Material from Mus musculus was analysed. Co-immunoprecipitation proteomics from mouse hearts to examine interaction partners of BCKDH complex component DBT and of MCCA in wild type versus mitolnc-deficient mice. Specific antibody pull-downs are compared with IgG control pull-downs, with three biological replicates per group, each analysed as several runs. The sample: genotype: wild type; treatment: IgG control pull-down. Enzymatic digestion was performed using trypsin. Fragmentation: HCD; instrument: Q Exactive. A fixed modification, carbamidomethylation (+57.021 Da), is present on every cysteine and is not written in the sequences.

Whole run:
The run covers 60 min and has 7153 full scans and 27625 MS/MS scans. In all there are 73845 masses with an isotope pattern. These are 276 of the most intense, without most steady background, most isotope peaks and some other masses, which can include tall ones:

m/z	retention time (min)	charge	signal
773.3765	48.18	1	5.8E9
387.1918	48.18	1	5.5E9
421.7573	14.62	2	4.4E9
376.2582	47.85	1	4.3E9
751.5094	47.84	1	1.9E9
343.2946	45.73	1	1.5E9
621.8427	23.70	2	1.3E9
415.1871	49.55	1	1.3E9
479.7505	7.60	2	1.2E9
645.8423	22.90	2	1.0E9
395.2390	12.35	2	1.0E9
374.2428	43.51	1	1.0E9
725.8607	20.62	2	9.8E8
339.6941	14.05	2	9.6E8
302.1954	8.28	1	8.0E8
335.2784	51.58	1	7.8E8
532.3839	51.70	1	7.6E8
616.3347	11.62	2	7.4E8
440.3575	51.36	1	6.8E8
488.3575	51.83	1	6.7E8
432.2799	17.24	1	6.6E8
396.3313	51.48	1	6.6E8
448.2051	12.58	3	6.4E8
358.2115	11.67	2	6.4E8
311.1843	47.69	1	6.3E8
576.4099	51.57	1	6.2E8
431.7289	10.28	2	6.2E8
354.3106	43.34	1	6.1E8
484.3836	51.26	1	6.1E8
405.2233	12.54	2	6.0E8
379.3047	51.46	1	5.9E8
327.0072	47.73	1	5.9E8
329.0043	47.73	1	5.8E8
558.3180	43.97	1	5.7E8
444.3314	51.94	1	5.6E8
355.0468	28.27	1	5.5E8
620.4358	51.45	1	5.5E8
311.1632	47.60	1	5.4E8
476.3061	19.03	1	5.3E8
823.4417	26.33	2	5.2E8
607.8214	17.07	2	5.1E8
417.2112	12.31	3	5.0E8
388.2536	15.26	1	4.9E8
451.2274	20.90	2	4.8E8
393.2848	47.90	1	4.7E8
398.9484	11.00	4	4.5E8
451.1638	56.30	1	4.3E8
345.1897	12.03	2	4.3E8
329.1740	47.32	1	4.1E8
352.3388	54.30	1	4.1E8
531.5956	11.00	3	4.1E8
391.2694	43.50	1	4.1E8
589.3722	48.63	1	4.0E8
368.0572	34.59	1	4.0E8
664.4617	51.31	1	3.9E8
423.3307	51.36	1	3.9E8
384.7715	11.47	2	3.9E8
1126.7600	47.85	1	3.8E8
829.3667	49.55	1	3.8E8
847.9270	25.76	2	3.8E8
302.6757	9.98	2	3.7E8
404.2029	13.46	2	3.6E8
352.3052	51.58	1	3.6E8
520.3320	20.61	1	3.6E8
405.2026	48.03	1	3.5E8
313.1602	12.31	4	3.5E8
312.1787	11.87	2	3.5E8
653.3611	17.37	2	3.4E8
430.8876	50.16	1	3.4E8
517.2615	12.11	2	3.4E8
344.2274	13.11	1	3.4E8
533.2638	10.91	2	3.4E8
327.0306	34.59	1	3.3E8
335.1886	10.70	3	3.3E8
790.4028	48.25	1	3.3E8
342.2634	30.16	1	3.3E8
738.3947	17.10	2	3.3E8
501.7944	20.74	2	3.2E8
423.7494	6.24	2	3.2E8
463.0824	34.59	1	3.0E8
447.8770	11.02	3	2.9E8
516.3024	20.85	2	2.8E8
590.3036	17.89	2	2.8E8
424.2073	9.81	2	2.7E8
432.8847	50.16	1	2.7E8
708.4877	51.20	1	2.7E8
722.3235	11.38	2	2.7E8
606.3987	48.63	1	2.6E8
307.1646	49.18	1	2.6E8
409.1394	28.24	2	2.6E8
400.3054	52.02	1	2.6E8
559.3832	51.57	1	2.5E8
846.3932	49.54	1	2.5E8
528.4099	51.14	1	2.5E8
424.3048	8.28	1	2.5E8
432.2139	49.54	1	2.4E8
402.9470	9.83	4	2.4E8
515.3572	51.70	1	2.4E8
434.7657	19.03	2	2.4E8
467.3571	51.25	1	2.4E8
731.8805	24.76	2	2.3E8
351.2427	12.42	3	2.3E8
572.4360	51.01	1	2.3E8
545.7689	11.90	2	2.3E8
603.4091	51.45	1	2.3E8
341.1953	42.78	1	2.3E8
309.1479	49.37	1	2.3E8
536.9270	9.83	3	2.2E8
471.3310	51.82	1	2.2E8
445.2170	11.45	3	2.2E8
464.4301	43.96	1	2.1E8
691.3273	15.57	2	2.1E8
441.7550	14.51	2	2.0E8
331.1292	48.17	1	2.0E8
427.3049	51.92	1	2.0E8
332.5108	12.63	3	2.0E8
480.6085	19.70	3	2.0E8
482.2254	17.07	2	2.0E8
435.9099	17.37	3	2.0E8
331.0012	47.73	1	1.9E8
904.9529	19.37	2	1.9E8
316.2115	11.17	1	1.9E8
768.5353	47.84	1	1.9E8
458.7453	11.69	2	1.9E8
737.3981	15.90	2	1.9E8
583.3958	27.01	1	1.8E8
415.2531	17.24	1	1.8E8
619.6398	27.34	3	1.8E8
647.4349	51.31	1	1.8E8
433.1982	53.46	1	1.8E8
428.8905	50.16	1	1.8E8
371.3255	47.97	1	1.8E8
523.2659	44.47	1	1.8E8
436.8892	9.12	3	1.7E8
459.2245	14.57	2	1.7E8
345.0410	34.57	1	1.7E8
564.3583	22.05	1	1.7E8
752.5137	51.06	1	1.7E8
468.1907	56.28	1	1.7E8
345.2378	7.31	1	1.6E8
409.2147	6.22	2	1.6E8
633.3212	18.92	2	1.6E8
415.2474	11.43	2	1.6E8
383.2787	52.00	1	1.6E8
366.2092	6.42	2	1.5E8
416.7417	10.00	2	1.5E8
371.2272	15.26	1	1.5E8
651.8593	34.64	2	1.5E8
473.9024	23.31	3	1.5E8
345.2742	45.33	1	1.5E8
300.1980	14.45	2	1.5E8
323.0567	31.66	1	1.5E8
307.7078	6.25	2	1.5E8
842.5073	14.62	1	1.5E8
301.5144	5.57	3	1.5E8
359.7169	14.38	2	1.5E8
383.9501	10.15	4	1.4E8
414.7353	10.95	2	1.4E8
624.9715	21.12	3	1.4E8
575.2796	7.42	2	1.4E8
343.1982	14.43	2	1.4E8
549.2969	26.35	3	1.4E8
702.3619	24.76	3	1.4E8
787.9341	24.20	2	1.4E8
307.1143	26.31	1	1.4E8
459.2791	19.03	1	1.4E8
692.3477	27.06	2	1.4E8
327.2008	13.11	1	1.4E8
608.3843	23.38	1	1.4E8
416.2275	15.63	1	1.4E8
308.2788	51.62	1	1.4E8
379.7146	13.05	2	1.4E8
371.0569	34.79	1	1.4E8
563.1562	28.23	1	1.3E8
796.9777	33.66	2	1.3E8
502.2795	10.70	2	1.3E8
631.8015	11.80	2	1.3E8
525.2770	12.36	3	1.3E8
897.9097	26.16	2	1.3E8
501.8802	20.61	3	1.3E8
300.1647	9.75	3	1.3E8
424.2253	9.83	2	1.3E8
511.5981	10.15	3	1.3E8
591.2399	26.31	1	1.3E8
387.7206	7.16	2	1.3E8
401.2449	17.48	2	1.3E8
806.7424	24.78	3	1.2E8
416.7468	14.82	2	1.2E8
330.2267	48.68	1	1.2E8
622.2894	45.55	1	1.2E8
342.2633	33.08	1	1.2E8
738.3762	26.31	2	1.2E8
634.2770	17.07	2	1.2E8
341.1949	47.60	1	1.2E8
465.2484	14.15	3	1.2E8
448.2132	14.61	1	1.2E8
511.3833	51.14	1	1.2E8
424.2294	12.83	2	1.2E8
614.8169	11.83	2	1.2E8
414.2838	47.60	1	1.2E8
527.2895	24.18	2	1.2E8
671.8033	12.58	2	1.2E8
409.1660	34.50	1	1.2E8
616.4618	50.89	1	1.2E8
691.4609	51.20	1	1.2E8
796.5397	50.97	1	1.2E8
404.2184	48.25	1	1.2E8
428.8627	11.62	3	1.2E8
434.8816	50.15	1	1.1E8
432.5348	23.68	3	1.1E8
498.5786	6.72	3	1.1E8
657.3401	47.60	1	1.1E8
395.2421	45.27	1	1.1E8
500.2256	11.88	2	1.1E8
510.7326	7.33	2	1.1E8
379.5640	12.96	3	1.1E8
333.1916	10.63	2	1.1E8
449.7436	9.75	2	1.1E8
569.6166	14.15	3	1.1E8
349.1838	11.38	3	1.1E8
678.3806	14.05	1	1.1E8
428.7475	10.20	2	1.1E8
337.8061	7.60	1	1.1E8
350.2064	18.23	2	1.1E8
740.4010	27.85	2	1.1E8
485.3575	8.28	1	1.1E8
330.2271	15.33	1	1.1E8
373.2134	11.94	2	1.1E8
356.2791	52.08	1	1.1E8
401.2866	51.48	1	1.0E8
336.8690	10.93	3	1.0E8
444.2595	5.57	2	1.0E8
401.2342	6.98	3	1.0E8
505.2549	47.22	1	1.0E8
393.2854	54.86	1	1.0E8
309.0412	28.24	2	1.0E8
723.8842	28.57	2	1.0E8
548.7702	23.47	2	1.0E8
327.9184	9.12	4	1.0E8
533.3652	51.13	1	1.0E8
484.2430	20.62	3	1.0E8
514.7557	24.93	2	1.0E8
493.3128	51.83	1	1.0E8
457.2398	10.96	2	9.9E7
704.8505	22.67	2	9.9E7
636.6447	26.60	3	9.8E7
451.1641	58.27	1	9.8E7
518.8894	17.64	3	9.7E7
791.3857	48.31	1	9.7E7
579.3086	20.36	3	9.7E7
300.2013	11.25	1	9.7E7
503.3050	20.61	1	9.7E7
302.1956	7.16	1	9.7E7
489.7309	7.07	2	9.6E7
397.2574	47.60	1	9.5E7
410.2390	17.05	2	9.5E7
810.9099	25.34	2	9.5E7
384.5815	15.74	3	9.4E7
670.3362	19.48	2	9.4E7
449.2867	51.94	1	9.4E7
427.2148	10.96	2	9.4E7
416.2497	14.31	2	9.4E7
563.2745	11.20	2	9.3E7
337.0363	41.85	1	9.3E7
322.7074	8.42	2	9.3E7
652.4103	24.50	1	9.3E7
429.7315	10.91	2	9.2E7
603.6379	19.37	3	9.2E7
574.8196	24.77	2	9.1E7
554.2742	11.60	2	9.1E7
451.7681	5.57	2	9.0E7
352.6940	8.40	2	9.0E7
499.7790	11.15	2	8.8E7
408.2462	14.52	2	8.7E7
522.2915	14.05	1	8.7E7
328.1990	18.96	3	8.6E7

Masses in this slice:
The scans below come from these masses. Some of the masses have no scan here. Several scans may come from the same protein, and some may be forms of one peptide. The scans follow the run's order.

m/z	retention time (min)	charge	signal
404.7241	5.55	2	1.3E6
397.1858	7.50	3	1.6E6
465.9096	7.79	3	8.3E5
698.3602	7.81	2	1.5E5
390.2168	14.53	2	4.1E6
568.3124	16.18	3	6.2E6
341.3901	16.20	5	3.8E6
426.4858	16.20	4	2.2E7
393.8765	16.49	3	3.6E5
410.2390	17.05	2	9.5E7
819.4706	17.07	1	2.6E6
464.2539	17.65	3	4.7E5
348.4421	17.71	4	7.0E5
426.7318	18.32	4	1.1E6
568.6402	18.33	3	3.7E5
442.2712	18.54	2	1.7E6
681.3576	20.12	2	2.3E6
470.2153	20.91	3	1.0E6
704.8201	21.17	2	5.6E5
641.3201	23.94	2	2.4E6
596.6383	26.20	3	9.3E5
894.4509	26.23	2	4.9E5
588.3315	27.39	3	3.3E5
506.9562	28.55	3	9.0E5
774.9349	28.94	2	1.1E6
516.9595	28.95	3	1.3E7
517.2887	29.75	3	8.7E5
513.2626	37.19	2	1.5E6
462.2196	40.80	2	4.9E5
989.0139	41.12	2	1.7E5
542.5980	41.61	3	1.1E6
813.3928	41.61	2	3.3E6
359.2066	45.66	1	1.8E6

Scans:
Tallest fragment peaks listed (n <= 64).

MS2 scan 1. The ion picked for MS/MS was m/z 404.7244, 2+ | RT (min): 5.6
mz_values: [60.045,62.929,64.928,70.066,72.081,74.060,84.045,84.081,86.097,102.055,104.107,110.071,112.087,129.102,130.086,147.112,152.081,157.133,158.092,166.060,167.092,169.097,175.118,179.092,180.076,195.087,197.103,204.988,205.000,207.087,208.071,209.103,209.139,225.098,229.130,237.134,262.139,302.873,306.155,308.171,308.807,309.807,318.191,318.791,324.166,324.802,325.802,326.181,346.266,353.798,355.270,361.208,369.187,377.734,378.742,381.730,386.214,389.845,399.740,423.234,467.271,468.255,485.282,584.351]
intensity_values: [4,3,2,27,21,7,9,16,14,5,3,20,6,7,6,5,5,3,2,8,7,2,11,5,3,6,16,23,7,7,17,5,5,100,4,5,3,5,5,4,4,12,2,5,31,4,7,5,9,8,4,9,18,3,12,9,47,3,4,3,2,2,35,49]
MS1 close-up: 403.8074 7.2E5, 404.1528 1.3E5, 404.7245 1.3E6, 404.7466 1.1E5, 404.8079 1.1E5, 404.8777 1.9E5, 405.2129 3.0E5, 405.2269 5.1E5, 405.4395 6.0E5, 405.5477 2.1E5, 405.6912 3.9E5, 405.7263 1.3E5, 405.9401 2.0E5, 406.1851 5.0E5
Identified fragments:
60.05	a1
70.07	Imm-P
72.08	Imm-V
110.07	Imm-H
112.09	Imm-R-NH3
158.09	y1-NH3
175.12	y1
197.10	a2
207.09	b2-H2O
209.14	internal-HV-CO
225.10	b2
237.13	internal-HV
306.16	b3-H2O
324.17	b3
361.21	y7²⁺
369.19	y4-NH3
386.21	y4
423.23	b4
468.26	y5-NH3
485.28	y5
584.35	y6
Candidates:
* SHVVPGGR (confident, 99%)
Protein: Plakophilin-2 (Pkp2, Q9CQ73)

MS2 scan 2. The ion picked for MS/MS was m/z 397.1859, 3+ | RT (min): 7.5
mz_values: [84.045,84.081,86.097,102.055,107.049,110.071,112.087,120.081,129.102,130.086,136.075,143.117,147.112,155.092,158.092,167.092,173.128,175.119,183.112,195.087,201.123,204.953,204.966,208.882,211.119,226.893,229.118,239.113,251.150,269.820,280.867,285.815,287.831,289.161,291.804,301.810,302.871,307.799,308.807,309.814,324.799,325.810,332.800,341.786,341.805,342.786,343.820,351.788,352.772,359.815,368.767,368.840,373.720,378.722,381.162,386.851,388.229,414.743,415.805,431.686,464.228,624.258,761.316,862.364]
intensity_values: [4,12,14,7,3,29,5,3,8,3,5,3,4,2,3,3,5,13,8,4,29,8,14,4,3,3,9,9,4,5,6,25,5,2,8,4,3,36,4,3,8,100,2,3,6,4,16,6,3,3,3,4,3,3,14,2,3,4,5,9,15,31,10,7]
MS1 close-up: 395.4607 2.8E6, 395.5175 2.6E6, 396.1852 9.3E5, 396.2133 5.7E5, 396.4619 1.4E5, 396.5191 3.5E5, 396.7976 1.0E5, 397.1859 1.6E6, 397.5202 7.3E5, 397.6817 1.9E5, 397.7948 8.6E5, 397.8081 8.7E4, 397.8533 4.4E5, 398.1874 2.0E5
Identified fragments:
84.05	Imm-E-H2O
102.06	Imm-E
110.07	Imm-H
112.09	Imm-R-NH3
158.09	y1-NH3
175.12	y1
201.12	a2
229.12	b2
381.16	y6²⁺
431.69	y7²⁺
464.23	y4
624.26	y5
761.32	y6
862.36	y7
Candidates:
* VEVTHCGTMR (confident, 99%)
Protein: Protein argonaute-3 (Ago3, Q8CJF9)

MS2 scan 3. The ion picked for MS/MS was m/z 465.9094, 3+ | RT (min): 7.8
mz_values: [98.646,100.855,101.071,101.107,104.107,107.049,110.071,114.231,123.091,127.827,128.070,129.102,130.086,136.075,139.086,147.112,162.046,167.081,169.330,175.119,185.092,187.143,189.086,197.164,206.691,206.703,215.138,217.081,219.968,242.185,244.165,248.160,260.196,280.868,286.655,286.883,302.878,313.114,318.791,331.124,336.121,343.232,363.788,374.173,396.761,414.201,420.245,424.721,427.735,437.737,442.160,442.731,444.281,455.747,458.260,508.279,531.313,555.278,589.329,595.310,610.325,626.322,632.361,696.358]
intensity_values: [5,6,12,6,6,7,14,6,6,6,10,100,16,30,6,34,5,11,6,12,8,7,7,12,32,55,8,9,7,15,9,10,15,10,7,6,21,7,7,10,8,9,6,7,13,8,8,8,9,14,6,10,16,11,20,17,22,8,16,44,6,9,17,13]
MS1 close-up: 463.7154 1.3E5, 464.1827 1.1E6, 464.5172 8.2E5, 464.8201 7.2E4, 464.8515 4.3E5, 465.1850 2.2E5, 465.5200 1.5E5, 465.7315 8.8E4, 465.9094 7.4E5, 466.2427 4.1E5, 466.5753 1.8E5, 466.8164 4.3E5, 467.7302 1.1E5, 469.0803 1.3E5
Identified fragments:
101.07	Imm-Q
101.11	a1
129.10	y1-H2O
130.09	y1-NH3
147.11	y1
242.19	b2
260.20	y2
286.66	b5²⁺
313.11	internal-TDN-H2O
331.12	internal-TDN
336.12	internal-STM(ox)
343.23	b3
444.28	y4-CH4SO
458.26	b4
508.28	y4
531.31	y5-CH4SO
555.28	b5-NH3
595.31	y5
632.36	y6-CH4SO
696.36	y6
Candidates:
* KLTDNQTSTM(ox)IK (confident, 99%)
Protein: Protein argonaute-3 (Ago3, Q8CJF9) (or a close relative)

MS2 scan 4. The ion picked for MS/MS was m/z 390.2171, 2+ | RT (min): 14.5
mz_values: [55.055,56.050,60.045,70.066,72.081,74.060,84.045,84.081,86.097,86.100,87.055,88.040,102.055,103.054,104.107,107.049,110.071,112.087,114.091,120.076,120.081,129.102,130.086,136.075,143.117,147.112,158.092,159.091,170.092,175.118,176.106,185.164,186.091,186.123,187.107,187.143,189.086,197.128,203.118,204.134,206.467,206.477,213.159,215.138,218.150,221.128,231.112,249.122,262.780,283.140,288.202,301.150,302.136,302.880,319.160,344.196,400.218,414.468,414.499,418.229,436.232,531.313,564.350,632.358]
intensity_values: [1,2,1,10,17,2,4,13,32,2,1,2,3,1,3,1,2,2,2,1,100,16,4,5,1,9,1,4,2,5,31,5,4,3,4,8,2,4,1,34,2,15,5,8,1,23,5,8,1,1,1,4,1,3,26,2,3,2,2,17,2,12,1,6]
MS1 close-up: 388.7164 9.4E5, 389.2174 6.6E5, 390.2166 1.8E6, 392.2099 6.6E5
Identified fragments:
72.08	Imm-V
74.06	Imm-T
84.08	Imm-K-NH3
86.10	Imm-L/I
88.04	Imm-D
120.08	Imm-F
129.10	y1-H2O
130.09	y1-NH3
147.11	y1
185.16	internal-IV-CO
186.12	y2-H2O
187.11	y2-NH3
187.14	internal-TI-CO
197.13	internal-TI-H2O
204.13	y2
213.16	internal-IV
215.14	internal-TI
221.13	a2
231.11	b2-H2O
249.12	b2
301.15	y3-H2O
302.14	y3-NH3
319.16	y3
344.20	b3-H2O
400.22	y4-H2O
418.23	y4
531.31	y5
632.36	y6
Candidates:
* FTIVDGK (confident, 99%)
Protein: Mitochondrial inner membrane m-AAA protease component paraplegin (Spg7, Q3ULF4)

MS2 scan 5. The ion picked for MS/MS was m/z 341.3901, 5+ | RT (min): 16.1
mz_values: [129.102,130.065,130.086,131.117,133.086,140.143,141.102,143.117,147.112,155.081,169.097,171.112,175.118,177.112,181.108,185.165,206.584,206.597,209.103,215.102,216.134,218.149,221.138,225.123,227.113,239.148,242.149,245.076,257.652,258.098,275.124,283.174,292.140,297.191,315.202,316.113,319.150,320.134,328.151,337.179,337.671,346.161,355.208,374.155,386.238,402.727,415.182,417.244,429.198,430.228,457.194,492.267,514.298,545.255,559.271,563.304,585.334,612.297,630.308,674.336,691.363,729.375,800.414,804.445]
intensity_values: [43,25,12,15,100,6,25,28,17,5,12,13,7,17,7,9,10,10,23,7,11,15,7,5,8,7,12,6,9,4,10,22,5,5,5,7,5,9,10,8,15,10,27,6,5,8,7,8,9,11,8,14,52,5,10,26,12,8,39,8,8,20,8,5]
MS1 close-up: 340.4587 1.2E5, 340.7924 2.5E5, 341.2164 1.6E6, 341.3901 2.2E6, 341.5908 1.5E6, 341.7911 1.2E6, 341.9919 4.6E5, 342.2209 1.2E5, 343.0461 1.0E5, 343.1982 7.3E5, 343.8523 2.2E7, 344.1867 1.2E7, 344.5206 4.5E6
Identified fragments:
129.10	y1-H2O
130.09	y1-NH3
147.11	y1
216.13	b2
218.15	y2
242.15	internal-AVA
297.19	b3-H2O
315.20	b3
316.11	internal-DEA
337.67	y6-NH3²⁺
346.16	internal-AHH
355.21	y3
402.73	y7²⁺
415.18	internal-VDEA
430.23	b4
492.27	y4
559.27	b5
563.30	y5
612.30	b6-H2O
630.31	b6
674.34	y6-NH3
691.36	y6
729.38	b7
800.41	b8
804.45	y7
Candidates:
* SKVDEAVAVLQAHHAK (confident, 99%)
Protein: Polyadenylate-binding protein (Pabpc4, Q6PHQ9)

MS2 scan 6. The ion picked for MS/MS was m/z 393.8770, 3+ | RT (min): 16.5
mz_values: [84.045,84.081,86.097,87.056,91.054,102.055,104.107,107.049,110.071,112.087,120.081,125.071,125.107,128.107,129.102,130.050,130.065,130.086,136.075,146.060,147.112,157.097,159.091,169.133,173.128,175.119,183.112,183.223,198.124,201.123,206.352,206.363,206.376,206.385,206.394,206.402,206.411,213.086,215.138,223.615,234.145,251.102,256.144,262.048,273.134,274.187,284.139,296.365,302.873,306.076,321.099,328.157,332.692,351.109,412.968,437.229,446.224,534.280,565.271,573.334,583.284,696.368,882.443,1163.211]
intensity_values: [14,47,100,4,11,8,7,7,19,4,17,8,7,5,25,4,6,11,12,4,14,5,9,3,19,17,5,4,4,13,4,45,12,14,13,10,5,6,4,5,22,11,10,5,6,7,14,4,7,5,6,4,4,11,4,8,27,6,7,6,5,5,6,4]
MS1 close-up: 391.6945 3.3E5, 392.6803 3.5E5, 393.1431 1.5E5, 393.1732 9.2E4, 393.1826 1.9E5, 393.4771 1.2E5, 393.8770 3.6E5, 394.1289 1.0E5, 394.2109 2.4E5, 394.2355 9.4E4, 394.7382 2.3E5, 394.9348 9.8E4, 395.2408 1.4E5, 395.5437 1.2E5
Identified fragments:
84.08	Imm-K-NH3
86.10	Imm-L/I
110.07	Imm-H
129.10	y1-H2O
130.09	y1-NH3
147.11	y1
159.09	Imm-W
173.13	a2
183.11	b2-H2O
201.12	b2
223.62	y4²⁺
234.15	y2
437.23	internal-WIH
446.22	y4
534.28	internal-PWIH
565.27	y5-H2O
583.28	y5
696.37	y6
882.44	y7
Candidates:
* LSPWIHPDSK (confident, 99%)
Protein: Protein arginine N-methyltransferase 5 (Prmt5, Q8CIG8)

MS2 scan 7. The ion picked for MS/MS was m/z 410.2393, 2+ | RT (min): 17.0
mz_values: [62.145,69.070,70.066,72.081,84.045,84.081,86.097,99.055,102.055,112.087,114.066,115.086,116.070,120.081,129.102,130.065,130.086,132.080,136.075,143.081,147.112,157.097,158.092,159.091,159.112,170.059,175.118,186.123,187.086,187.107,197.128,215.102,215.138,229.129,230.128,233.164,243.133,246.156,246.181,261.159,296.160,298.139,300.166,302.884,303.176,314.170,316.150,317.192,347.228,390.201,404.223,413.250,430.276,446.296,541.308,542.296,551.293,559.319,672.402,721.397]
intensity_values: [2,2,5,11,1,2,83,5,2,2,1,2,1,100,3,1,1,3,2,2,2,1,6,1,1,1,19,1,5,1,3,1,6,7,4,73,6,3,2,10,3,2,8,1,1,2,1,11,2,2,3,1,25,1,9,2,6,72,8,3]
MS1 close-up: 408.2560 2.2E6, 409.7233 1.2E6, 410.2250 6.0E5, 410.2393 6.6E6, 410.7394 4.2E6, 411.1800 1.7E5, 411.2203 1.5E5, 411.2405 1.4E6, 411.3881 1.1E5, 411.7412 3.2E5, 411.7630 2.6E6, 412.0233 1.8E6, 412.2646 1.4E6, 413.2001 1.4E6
Identified fragments:
84.05	Imm-E-H2O
86.10	Imm-L/I
102.06	Imm-E
112.09	Imm-R-NH3
115.09	internal-AA-CO
120.08	Imm-F
143.08	internal-AA
158.09	y1-NH3
175.12	y1
215.14	internal-IE-CO
229.13	y2-NH3
233.16	a2
243.13	internal-IE
246.16	y2
261.16	b2
296.16	internal-EIA-H2O
300.17	y3-NH3
314.17	internal-EIA
317.19	y3
390.20	b3
413.25	y4-NH3
430.28	y4
541.31	y5-H2O
542.30	y5-NH3
559.32	y5
672.40	y6
Candidates:
* FIEIAAR (confident, 99%)
Protein: Heterogeneous nuclear ribonucleoprotein U (Hnrnpu, Q8VEK3)

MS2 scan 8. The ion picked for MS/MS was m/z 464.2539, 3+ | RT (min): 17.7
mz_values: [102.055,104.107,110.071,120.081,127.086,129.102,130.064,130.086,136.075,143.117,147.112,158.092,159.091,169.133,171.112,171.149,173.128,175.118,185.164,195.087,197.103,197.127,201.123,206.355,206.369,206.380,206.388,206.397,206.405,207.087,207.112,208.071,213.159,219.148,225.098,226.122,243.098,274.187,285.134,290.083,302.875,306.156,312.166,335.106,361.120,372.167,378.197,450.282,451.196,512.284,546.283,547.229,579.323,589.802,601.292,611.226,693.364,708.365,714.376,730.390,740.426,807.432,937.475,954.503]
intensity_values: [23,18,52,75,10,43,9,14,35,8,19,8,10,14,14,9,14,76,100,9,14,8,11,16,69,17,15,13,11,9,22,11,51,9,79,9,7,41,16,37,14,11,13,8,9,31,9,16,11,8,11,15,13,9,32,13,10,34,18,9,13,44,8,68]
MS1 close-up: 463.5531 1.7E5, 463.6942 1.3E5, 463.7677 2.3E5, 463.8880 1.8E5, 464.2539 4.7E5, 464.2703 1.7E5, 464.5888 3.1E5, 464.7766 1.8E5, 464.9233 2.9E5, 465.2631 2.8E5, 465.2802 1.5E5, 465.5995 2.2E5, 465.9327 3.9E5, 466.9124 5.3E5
Identified fragments:
102.06	Imm-E
110.07	Imm-H
120.08	Imm-F
158.09	y1-NH3
175.12	y1
185.16	a2
213.16	b2
372.17	internal-SHF
450.28	y3
546.28	y8²⁺
579.32	y4
589.80	y9²⁺
708.37	y5
807.43	y6
937.48	y7-NH3
954.50	y7
Candidates:
* LVSHFVEEFKR (confident, 99%)
Protein: Heat shock 70 kDa protein 1A (Hspa1a, Q61696) (or a close relative)

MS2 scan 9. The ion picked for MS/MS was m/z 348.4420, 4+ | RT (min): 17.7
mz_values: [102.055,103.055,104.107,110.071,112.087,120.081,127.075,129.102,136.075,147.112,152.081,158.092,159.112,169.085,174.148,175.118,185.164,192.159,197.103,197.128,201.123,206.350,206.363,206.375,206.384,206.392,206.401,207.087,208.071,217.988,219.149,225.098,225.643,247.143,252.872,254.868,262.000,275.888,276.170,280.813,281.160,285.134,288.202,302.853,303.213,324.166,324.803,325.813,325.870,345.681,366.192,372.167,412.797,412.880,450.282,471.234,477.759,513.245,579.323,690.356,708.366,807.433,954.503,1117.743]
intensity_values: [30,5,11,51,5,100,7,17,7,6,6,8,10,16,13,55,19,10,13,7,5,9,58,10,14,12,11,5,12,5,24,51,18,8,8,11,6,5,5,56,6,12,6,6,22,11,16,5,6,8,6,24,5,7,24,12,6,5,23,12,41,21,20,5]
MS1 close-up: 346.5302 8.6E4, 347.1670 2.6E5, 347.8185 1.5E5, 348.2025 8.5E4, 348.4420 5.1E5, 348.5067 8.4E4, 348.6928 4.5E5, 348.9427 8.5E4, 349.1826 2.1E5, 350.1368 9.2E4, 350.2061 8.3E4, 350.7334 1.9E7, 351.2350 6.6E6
The same neutral mass as scan 8, in a different charge state and at about the same time. Recurring here: that scan's y1, y3, y4, y5, y6 and y7.
Identified fragments:
102.06	Imm-E
110.07	Imm-H
112.09	Imm-R-NH3
120.08	Imm-F
158.09	y1-NH3
175.12	y1
185.16	a2
197.10	internal-SH-CO
207.09	internal-SH-H2O
219.15	internal-FV-CO
225.10	internal-SH
225.64	y3²⁺
247.14	internal-FV
276.17	internal-FK
281.16	y4-H2O²⁺
285.13	internal-HF
303.21	y2
324.17	internal-VSH
345.68	y5-H2O²⁺
372.17	internal-SHF
450.28	y3
471.23	b8²⁺
477.76	y7²⁺
513.25	internal-HFVE
579.32	y4
690.36	y5-H2O
708.37	y5
807.43	y6
954.50	y7
Candidates:
* LVSHFVEEFKR (confident, 99%)
Protein: Heat shock 70 kDa protein 1A (Hspa1a, Q61696) (or a close relative)

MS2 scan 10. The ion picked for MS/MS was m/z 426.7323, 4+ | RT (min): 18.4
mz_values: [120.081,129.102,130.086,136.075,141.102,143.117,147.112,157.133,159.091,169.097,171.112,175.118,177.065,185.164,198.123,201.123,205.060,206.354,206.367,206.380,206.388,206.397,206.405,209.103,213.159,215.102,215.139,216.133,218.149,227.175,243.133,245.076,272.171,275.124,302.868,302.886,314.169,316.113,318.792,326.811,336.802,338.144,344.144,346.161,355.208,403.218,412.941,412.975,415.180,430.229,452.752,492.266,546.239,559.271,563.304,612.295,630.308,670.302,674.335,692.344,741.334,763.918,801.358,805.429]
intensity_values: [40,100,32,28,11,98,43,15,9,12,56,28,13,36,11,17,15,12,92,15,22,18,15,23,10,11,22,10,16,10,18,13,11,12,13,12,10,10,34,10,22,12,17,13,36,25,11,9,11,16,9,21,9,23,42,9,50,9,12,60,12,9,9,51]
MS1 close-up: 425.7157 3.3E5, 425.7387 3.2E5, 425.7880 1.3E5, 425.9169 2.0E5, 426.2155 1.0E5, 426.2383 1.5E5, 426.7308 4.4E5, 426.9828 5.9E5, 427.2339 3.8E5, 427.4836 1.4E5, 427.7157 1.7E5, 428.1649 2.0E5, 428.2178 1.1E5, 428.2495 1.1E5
Against scan 5, this peptide measures about 0.99 Da heavier. Recurring here: that scan's b4, b5, b6, y1, y2, y3, y4 and y5. Moved by the same mass, divided by the ion's charge: scan 5's y6 to 692.34, y7 to 805.43, y7²⁺ to 403.22.
Identified fragments:
129.10	y1-H2O
130.09	y1-NH3
147.11	y1
198.12	b2-H2O
201.12	y2-NH3
216.13	b2
218.15	y2
314.17	internal-LQ(deam)A
316.11	internal-DEA
338.14	internal-Q(deam)AH
344.14	internal-VDE
346.16	internal-AHH
355.21	y3
403.22	y7²⁺
415.18	internal-VDEA
430.23	b4
452.75	y8²⁺
492.27	y4
559.27	b5
563.30	y5
612.30	b6-H2O
630.31	b6
692.34	y6
805.43	y7
Candidates:
* SKVDEAVAVLQ(deam)AHHAK (confident, 99%)
Protein: Polyadenylate-binding protein (Pabpc4, Q6PHQ9)

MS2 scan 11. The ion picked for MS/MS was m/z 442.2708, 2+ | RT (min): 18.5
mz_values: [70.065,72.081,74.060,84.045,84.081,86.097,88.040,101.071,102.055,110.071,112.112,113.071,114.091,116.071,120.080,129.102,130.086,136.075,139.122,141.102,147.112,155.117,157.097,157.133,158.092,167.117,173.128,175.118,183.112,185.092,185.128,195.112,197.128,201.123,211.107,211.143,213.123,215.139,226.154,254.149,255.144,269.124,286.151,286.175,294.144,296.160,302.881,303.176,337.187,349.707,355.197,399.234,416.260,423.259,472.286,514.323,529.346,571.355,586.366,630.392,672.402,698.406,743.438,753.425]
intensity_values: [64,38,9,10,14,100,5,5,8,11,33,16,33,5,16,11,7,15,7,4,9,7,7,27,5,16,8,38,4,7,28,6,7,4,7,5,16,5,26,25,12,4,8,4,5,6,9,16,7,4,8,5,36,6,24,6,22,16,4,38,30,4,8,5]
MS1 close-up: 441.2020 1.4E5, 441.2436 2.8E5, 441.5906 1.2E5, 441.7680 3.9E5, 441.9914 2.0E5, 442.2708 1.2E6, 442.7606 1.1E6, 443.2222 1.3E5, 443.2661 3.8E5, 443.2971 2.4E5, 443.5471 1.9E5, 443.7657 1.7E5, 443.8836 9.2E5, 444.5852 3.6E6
Identified fragments:
74.06	Imm-T
84.05	Imm-Q-NH3
86.10	Imm-L/I
101.07	Imm-Q
112.11	a1
158.09	y1-NH3
175.12	y1
226.15	a2
254.15	b2
286.15	y2-NH3
303.18	y2
337.19	b3-H2O
355.20	b3
399.23	y3-NH3
416.26	y3
529.35	y4
630.39	y5
Candidates:
* (+26)-LNTLLQR (likely, 70%)
Protein: Heterogeneous nuclear ribonucleoprotein U (Hnrnpu, Q8VEK3), if the peptide is right

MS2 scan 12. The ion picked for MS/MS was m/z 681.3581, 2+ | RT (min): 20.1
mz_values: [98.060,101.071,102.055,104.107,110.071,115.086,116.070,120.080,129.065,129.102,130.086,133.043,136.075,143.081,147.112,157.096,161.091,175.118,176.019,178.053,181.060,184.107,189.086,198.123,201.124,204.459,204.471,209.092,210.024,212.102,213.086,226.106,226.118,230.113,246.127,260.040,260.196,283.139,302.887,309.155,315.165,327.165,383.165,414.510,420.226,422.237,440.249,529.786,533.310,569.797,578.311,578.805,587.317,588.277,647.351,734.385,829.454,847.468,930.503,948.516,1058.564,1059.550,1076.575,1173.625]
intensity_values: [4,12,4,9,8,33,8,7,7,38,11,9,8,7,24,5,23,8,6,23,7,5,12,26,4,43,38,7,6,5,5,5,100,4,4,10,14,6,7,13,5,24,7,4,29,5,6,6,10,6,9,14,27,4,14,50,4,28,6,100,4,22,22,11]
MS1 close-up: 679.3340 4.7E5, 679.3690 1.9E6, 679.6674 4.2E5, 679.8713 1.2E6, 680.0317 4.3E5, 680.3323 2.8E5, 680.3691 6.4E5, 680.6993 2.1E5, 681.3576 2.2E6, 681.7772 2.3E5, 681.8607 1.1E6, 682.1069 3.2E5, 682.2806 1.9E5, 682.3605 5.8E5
Identified fragments:
101.07	Imm-Q
129.10	y1-H2O
130.09	y1-NH3
133.04	Imm-C(cam)
147.11	y1
161.09	a2
189.09	b2
198.12	internal-PQ-CO
201.12	internal-LS
212.10	internal-QT-H2O
226.12	internal-PQ
230.11	internal-QT
260.20	y2
309.16	internal-PQT-H2O
315.17	internal-LSN
327.17	internal-PQT
420.23	y3
440.25	internal-PQTL
529.79	y9-H2O²⁺
533.31	y4
578.31	y10-H2O²⁺
578.81	y10-NH3²⁺
587.32	y10²⁺
647.35	y5
734.39	y6
829.45	y7-H2O
847.47	y7
930.50	y8-H2O
948.52	y8
1058.56	y9-H2O
1059.55	y9-NH3
1076.58	y9
1173.63	y10
Candidates:
* TSPQTLSNLCLK (confident, 99%)
Protein: Protein argonaute-3 (Ago3, Q8CJF9) (or a close relative)

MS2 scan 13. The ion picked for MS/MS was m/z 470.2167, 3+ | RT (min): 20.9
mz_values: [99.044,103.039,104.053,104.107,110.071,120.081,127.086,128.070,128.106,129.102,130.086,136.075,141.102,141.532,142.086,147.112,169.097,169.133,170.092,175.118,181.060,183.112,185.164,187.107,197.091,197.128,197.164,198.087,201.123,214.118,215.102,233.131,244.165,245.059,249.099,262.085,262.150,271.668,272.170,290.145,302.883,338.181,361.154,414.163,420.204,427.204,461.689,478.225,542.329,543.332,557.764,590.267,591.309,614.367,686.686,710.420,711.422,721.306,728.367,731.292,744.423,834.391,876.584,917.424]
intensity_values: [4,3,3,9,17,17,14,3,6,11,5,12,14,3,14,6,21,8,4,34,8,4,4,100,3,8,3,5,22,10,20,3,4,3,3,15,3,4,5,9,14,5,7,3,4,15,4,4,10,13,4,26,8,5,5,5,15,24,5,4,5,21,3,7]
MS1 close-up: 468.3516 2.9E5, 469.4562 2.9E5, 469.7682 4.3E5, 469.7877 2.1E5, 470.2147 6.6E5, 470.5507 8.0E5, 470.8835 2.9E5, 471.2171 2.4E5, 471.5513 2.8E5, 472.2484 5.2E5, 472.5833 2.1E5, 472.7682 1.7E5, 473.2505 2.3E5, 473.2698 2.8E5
Identified fragments:
104.05	Imm-M
110.07	Imm-H
136.08	Imm-Y
175.12	y1
187.11	a2
197.09	b2-H2O
214.12	internal-VN
215.10	b2
262.09	internal-NM(ox)
290.15	y2
361.15	y5²⁺
427.20	y3
590.27	y4
721.31	y5
834.39	y6
917.42	y7-CH4SO
Candidates:
* DVVNM(ox)LMYHDR (confident, 99%)
Protein: Glycogen phosphorylase, brain form (Pygb, Q8CI94)

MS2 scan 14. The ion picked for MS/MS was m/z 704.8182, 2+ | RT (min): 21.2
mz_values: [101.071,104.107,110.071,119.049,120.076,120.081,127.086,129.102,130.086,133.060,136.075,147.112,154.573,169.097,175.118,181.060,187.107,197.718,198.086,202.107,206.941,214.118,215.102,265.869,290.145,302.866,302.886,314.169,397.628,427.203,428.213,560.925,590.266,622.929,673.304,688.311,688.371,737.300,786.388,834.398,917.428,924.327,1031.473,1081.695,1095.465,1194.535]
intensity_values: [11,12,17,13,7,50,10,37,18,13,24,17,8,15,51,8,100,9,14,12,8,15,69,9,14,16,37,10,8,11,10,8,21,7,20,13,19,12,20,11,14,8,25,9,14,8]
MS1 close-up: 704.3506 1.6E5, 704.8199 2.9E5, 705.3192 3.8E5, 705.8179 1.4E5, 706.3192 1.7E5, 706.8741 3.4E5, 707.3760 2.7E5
Same neutral mass as scan 13, at another charge and at about the same time. A modification may sit on another residue here, which would move the fragments between the two sites. Shared peaks include scan 13's b2, y1, y2, y3 and y4.
Identified fragments:
110.07	Imm-H
136.08	Imm-Y
175.12	y1
187.11	a2
214.12	internal-VN
215.10	b2
290.15	y2
314.17	b3
427.20	y3
428.21	b4
590.27	y4
673.30	y5-CH4SO
737.30	y5
786.39	y6-CH4SO
917.43	y7-CH4SO
1031.47	y8-CH4SO
1095.47	y8
1194.54	y9
Candidates:
* DVVNMLM(ox)YHDR (likely, 75%)
* DVVNM(ox)LMYHDR (unlikely, 25%)
These differ only in where the modification sits.
Protein: Glycogen phosphorylase, brain form (Pygb, Q8CI94)

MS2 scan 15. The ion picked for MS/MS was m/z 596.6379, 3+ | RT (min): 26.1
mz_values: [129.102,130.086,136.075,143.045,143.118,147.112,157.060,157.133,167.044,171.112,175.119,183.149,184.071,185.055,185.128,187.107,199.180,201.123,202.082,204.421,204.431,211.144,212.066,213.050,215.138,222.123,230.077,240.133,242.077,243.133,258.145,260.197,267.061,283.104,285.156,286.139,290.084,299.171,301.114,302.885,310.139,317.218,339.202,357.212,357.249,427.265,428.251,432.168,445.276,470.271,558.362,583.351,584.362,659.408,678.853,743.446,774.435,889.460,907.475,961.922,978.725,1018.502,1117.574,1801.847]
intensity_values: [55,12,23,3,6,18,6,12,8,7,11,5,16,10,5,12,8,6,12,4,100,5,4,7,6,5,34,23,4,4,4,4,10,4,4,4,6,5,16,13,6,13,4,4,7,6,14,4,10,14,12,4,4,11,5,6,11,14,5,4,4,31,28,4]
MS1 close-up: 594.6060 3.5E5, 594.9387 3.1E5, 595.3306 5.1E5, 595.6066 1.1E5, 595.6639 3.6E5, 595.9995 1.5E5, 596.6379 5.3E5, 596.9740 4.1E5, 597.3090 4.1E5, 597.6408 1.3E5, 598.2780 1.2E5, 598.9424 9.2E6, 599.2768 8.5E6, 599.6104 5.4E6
Identified fragments:
129.10	y1-H2O
130.09	y1-NH3
147.11	y1
202.08	a2
212.07	b2-H2O
213.05	b2-NH3
230.08	b2
260.20	y2
283.10	b3-H2O
299.17	internal-LQG
301.11	b3
317.22	y3
339.20	internal-EKV-H2O
357.21	internal-EKV
427.27	y4-H2O
428.25	y4-NH3
445.28	y4
558.36	y5
659.41	y6
678.85	y12-H2O²⁺
774.44	y7
889.46	y8
1018.50	y9
1117.57	y10
Candidates:
* NDALEKVEDDTLQGLK (confident, 99%)
Protein: Very long-chain specific acyl-CoA dehydrogenase, mitochondrial (Acadvl, P50544)

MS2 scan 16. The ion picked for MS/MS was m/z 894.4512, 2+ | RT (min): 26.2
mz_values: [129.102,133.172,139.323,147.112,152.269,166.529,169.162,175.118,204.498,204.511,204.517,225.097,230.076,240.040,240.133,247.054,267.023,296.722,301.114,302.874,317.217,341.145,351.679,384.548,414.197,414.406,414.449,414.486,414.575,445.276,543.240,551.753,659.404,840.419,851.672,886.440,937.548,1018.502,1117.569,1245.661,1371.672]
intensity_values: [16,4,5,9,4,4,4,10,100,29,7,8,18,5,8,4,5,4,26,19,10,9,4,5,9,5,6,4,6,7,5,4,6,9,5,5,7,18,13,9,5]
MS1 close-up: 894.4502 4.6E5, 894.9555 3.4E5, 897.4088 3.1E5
The same neutral mass as scan 15, at another charge and at about the same time. Recurring here: that scan's b2, b3, y1, y3, y4, y6, y9 and y10.
Identified fragments:
129.10	y1-H2O
147.11	y1
230.08	b2
301.11	b3
317.22	y3
414.20	b4
445.28	y4
543.24	b5
659.40	y6
1018.50	y9
1117.57	y10
1245.66	y11
Candidates:
* NDALEKVEDDTLQGLK (confident, 99%)
Protein: Very long-chain specific acyl-CoA dehydrogenase, mitochondrial (Acadvl, P50544)

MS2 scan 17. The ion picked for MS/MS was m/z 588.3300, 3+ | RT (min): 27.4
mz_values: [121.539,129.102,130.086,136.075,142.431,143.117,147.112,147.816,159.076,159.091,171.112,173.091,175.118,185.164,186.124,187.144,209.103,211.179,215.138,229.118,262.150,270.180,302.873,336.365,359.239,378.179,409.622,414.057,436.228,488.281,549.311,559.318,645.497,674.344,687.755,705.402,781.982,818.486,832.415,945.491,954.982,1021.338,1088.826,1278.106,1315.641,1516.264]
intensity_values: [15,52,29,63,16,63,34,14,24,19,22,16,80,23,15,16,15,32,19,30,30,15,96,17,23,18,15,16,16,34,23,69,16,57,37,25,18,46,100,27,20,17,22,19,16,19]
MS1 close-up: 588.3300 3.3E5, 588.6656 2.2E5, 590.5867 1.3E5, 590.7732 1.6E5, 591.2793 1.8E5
Identified fragments:
143.12	a2
171.11	b2
175.12	y1
270.18	b3
359.24	y3
436.23	internal-IAHN
488.28	y4
559.32	y5
674.34	y6
705.40	b7
818.49	b8
832.42	y8
945.49	y9
Candidates:
* GLVIAHNLLSADAELAR (confident, 99%)
Protein: Protein unc-45 homolog B (Unc45b, Q8CGY6)

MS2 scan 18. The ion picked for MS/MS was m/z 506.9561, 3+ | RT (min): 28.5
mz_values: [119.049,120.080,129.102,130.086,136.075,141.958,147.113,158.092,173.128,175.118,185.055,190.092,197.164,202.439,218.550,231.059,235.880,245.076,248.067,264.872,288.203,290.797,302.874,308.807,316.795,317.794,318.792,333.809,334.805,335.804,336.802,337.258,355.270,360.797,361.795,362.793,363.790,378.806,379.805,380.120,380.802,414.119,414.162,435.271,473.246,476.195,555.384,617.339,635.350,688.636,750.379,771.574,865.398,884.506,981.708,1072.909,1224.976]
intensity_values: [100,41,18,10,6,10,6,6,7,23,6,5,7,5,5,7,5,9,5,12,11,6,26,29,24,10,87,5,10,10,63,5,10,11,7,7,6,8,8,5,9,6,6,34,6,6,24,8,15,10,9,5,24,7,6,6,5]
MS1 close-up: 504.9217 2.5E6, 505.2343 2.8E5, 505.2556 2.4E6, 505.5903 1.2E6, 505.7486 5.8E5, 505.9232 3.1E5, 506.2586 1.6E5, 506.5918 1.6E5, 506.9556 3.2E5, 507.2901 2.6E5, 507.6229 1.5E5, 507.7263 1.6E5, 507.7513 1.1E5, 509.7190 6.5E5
Identified fragments:
120.08	Imm-F
158.09	y1-NH3
175.12	y1
288.20	y2
337.26	b3-H2O
355.27	b3
435.27	y3
555.38	b5
617.34	y5-H2O
635.35	y5
750.38	y6
865.40	y7
884.51	b8
Candidates:
* KLLSLVDDEAFIR (confident, 99%)
Protein: Glycogen phosphorylase, brain form (Pygb, Q8CI94)

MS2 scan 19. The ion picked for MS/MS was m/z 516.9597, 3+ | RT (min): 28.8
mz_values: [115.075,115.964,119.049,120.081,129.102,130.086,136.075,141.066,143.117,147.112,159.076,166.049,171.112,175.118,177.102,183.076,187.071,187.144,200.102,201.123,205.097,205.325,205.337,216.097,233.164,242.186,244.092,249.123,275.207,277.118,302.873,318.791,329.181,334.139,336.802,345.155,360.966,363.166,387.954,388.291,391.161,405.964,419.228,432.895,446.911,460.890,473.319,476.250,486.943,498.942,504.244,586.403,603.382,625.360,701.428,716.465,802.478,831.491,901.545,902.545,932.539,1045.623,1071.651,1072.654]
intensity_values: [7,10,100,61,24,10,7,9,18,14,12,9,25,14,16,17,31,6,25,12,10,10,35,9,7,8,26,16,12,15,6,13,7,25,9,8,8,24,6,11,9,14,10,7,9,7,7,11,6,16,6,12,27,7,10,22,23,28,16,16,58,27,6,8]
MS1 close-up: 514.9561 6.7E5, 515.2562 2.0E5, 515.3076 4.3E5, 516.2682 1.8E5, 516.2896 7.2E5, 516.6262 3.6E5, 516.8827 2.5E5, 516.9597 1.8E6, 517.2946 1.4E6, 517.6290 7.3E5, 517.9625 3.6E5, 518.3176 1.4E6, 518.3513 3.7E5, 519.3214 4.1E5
Identified fragments:
120.08	Imm-F
129.10	y1-H2O
130.09	y1-NH3
143.12	a2
147.11	y1
171.11	b2
244.09	internal-GEG
275.21	y2
329.18	internal-LSQ
334.14	internal-EGF
388.29	y3
391.16	internal-GEGF
419.23	internal-GFLT
476.25	a5
504.24	b5
603.38	y5
625.36	y11²⁺
716.47	y6
831.49	y7
932.54	y8
1045.62	y9
Candidates:
* IGEGFLTDLSQLKK (confident, 99%)
Protein: Glycogen phosphorylase, brain form (Pygb, Q8CI94)

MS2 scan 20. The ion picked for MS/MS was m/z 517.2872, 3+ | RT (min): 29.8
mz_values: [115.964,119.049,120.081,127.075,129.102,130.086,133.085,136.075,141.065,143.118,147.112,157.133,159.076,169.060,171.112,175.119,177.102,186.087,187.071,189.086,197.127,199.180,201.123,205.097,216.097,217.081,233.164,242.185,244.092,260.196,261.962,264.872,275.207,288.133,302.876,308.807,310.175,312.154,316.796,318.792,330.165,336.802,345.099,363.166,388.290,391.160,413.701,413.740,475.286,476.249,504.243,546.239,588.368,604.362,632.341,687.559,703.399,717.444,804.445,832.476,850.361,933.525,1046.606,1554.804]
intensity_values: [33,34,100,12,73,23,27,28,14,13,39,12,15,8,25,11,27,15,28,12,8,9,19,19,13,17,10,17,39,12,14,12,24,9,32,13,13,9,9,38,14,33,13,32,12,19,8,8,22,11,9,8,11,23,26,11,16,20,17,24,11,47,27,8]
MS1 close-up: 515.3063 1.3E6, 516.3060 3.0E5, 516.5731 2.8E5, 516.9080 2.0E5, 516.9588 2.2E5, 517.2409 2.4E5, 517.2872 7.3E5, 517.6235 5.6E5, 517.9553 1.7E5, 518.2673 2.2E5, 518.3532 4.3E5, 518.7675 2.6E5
Against scan 19, the neutral mass is about 0.98 Da heavier. Recurring here: scan 19's b2, b5, y1, y2 and y3. Moved by the same mass: scan 19's y5 to 604.36, y6 to 717.44, y7 to 832.48, y8 to 933.53, y9 to 1046.61.
Identified fragments:
120.08	Imm-F
129.10	y1-H2O
130.09	y1-NH3
143.12	a2
147.11	y1
171.11	b2
244.09	internal-GEG
275.21	y2
312.15	internal-LTD-H2O
330.17	internal-LTD
388.29	y3
391.16	internal-GEGF
476.25	a5
504.24	b5
604.36	y5
717.44	y6
832.48	y7
933.53	y8
1046.61	y9
Candidates:
* IGEGFLTDLSQ(deam)LKK (confident, 98%)
Protein: Glycogen phosphorylase, brain form (Pygb, Q8CI94)

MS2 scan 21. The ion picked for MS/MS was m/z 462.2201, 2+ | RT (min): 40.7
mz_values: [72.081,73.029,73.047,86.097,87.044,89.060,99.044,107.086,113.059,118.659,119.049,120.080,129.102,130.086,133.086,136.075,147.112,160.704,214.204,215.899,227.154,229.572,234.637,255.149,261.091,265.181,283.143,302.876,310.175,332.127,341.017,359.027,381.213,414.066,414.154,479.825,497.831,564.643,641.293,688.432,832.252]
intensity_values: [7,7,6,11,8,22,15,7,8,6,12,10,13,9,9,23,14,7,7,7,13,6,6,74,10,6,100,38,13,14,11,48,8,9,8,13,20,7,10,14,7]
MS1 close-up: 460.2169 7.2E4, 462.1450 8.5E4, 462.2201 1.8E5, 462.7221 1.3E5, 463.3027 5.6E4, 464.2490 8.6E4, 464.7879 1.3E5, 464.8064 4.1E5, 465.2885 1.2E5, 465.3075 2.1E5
Identified fragments: none made
Candidates: none found

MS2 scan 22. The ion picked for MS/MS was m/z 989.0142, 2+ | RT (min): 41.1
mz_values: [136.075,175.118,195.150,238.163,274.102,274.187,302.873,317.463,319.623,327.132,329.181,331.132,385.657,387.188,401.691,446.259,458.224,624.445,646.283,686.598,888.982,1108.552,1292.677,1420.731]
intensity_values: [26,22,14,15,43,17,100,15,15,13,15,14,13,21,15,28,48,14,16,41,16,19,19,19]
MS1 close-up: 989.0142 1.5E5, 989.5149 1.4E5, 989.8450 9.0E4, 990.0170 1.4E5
Identified fragments:
274.10	b3
329.18	y3-H2O
387.19	b4
446.26	y4
458.22	b5
1108.55	y10
1292.68	y12
1420.73	y13
Candidates:
* SGELAVQALDQ(deam)FATVVEAK (likely, 80%)
Protein: Very long-chain specific acyl-CoA dehydrogenase, mitochondrial (Acadvl, P50544), if the peptide is right

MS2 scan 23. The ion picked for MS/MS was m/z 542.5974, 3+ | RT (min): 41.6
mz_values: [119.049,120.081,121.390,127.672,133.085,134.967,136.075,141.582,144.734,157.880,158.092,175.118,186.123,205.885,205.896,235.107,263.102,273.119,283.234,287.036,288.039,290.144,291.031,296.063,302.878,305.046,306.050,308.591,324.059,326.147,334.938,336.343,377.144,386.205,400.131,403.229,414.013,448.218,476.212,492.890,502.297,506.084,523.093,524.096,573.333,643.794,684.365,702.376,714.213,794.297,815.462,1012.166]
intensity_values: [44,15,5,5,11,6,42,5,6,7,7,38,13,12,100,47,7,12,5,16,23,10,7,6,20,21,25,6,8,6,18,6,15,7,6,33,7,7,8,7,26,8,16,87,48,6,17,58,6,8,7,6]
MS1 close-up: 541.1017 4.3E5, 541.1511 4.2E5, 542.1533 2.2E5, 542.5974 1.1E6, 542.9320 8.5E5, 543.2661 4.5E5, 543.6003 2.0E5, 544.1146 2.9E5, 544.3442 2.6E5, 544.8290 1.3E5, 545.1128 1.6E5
Identified fragments:
120.08	Imm-F
136.08	Imm-Y
158.09	y1-NH3
175.12	y1
235.11	a2
263.10	b2
273.12	y2-NH3
290.14	y2
377.14	b3
386.21	y3-NH3
403.23	y3
448.22	a4
476.21	b4
502.30	y4
573.33	y5
684.37	y6-H2O
702.38	y6
794.30	b7-NH3
815.46	y7
Candidates:
* DFNVGDYIEAVLDR (confident, 99%)
Protein: Glycogen phosphorylase, brain form (Pygb, Q8CI94)

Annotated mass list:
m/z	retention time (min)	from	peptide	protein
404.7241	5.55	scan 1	SHVVPGGR	Pkp2
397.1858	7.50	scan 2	VEVTHCGTMR	Ago3
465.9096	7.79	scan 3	KLTDNQTSTM(ox)IK	Ago3 (or a close relative)
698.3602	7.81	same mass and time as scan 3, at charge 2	KLTDNQTSTM(ox)IK	Ago3 (or a close relative)
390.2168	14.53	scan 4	FTIVDGK	Spg7
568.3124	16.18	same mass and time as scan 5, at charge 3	SKVDEAVAVLQAHHAK	Pabpc4
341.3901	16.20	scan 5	SKVDEAVAVLQAHHAK	Pabpc4
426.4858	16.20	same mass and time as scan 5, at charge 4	SKVDEAVAVLQAHHAK	Pabpc4
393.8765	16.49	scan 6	LSPWIHPDSK	Prmt5
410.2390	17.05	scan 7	FIEIAAR	Hnrnpu
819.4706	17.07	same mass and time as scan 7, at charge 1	FIEIAAR	Hnrnpu
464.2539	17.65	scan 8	LVSHFVEEFKR	Hspa1a (or a close relative)
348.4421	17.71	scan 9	LVSHFVEEFKR	Hspa1a (or a close relative)
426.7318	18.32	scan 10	SKVDEAVAVLQ(deam)AHHAK	Pabpc4
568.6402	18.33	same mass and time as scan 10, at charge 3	SKVDEAVAVLQ(deam)AHHAK	Pabpc4
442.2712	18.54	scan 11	(+26)-LNTLLQR (uncertain)	Hnrnpu, if the peptide is right
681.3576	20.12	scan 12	TSPQTLSNLCLK	Ago3 (or a close relative)
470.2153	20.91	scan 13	DVVNM(ox)LMYHDR	Pygb
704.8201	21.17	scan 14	DVVNMLM(ox)YHDR (site uncertain)	Pygb
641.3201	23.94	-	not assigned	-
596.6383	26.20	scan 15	NDALEKVEDDTLQGLK	Acadvl
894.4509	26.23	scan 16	NDALEKVEDDTLQGLK	Acadvl
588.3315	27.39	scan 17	GLVIAHNLLSADAELAR	Unc45b
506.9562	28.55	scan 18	KLLSLVDDEAFIR	Pygb
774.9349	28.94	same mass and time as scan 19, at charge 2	IGEGFLTDLSQLKK	Pygb
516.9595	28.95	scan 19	IGEGFLTDLSQLKK	Pygb
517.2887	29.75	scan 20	IGEGFLTDLSQ(deam)LKK	Pygb
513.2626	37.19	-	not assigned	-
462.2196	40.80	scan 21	not assigned	-
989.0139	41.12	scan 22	SGELAVQALDQ(deam)FATVVEAK (uncertain)	Acadvl, if the peptide is right
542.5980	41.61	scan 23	DFNVGDYIEAVLDR	Pygb
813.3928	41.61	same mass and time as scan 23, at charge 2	DFNVGDYIEAVLDR	Pygb
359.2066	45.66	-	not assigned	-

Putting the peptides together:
- Scans 2, 3 and 12: 3 peptides of Protein argonaute-3 (Ago3, Q8CJF9). These scans cover residues 268-277, 356-367 and 556-567 of its 860 residues. 2 of the peptides could also come from a close relative.
- Scans 13, 14, 18, 19, 20 and 23: 4 peptides of Glycogen phosphorylase, brain form (Pygb, Q8CI94). These scans cover residues 257-270, 508-533 and 761-771 of its 843 residues.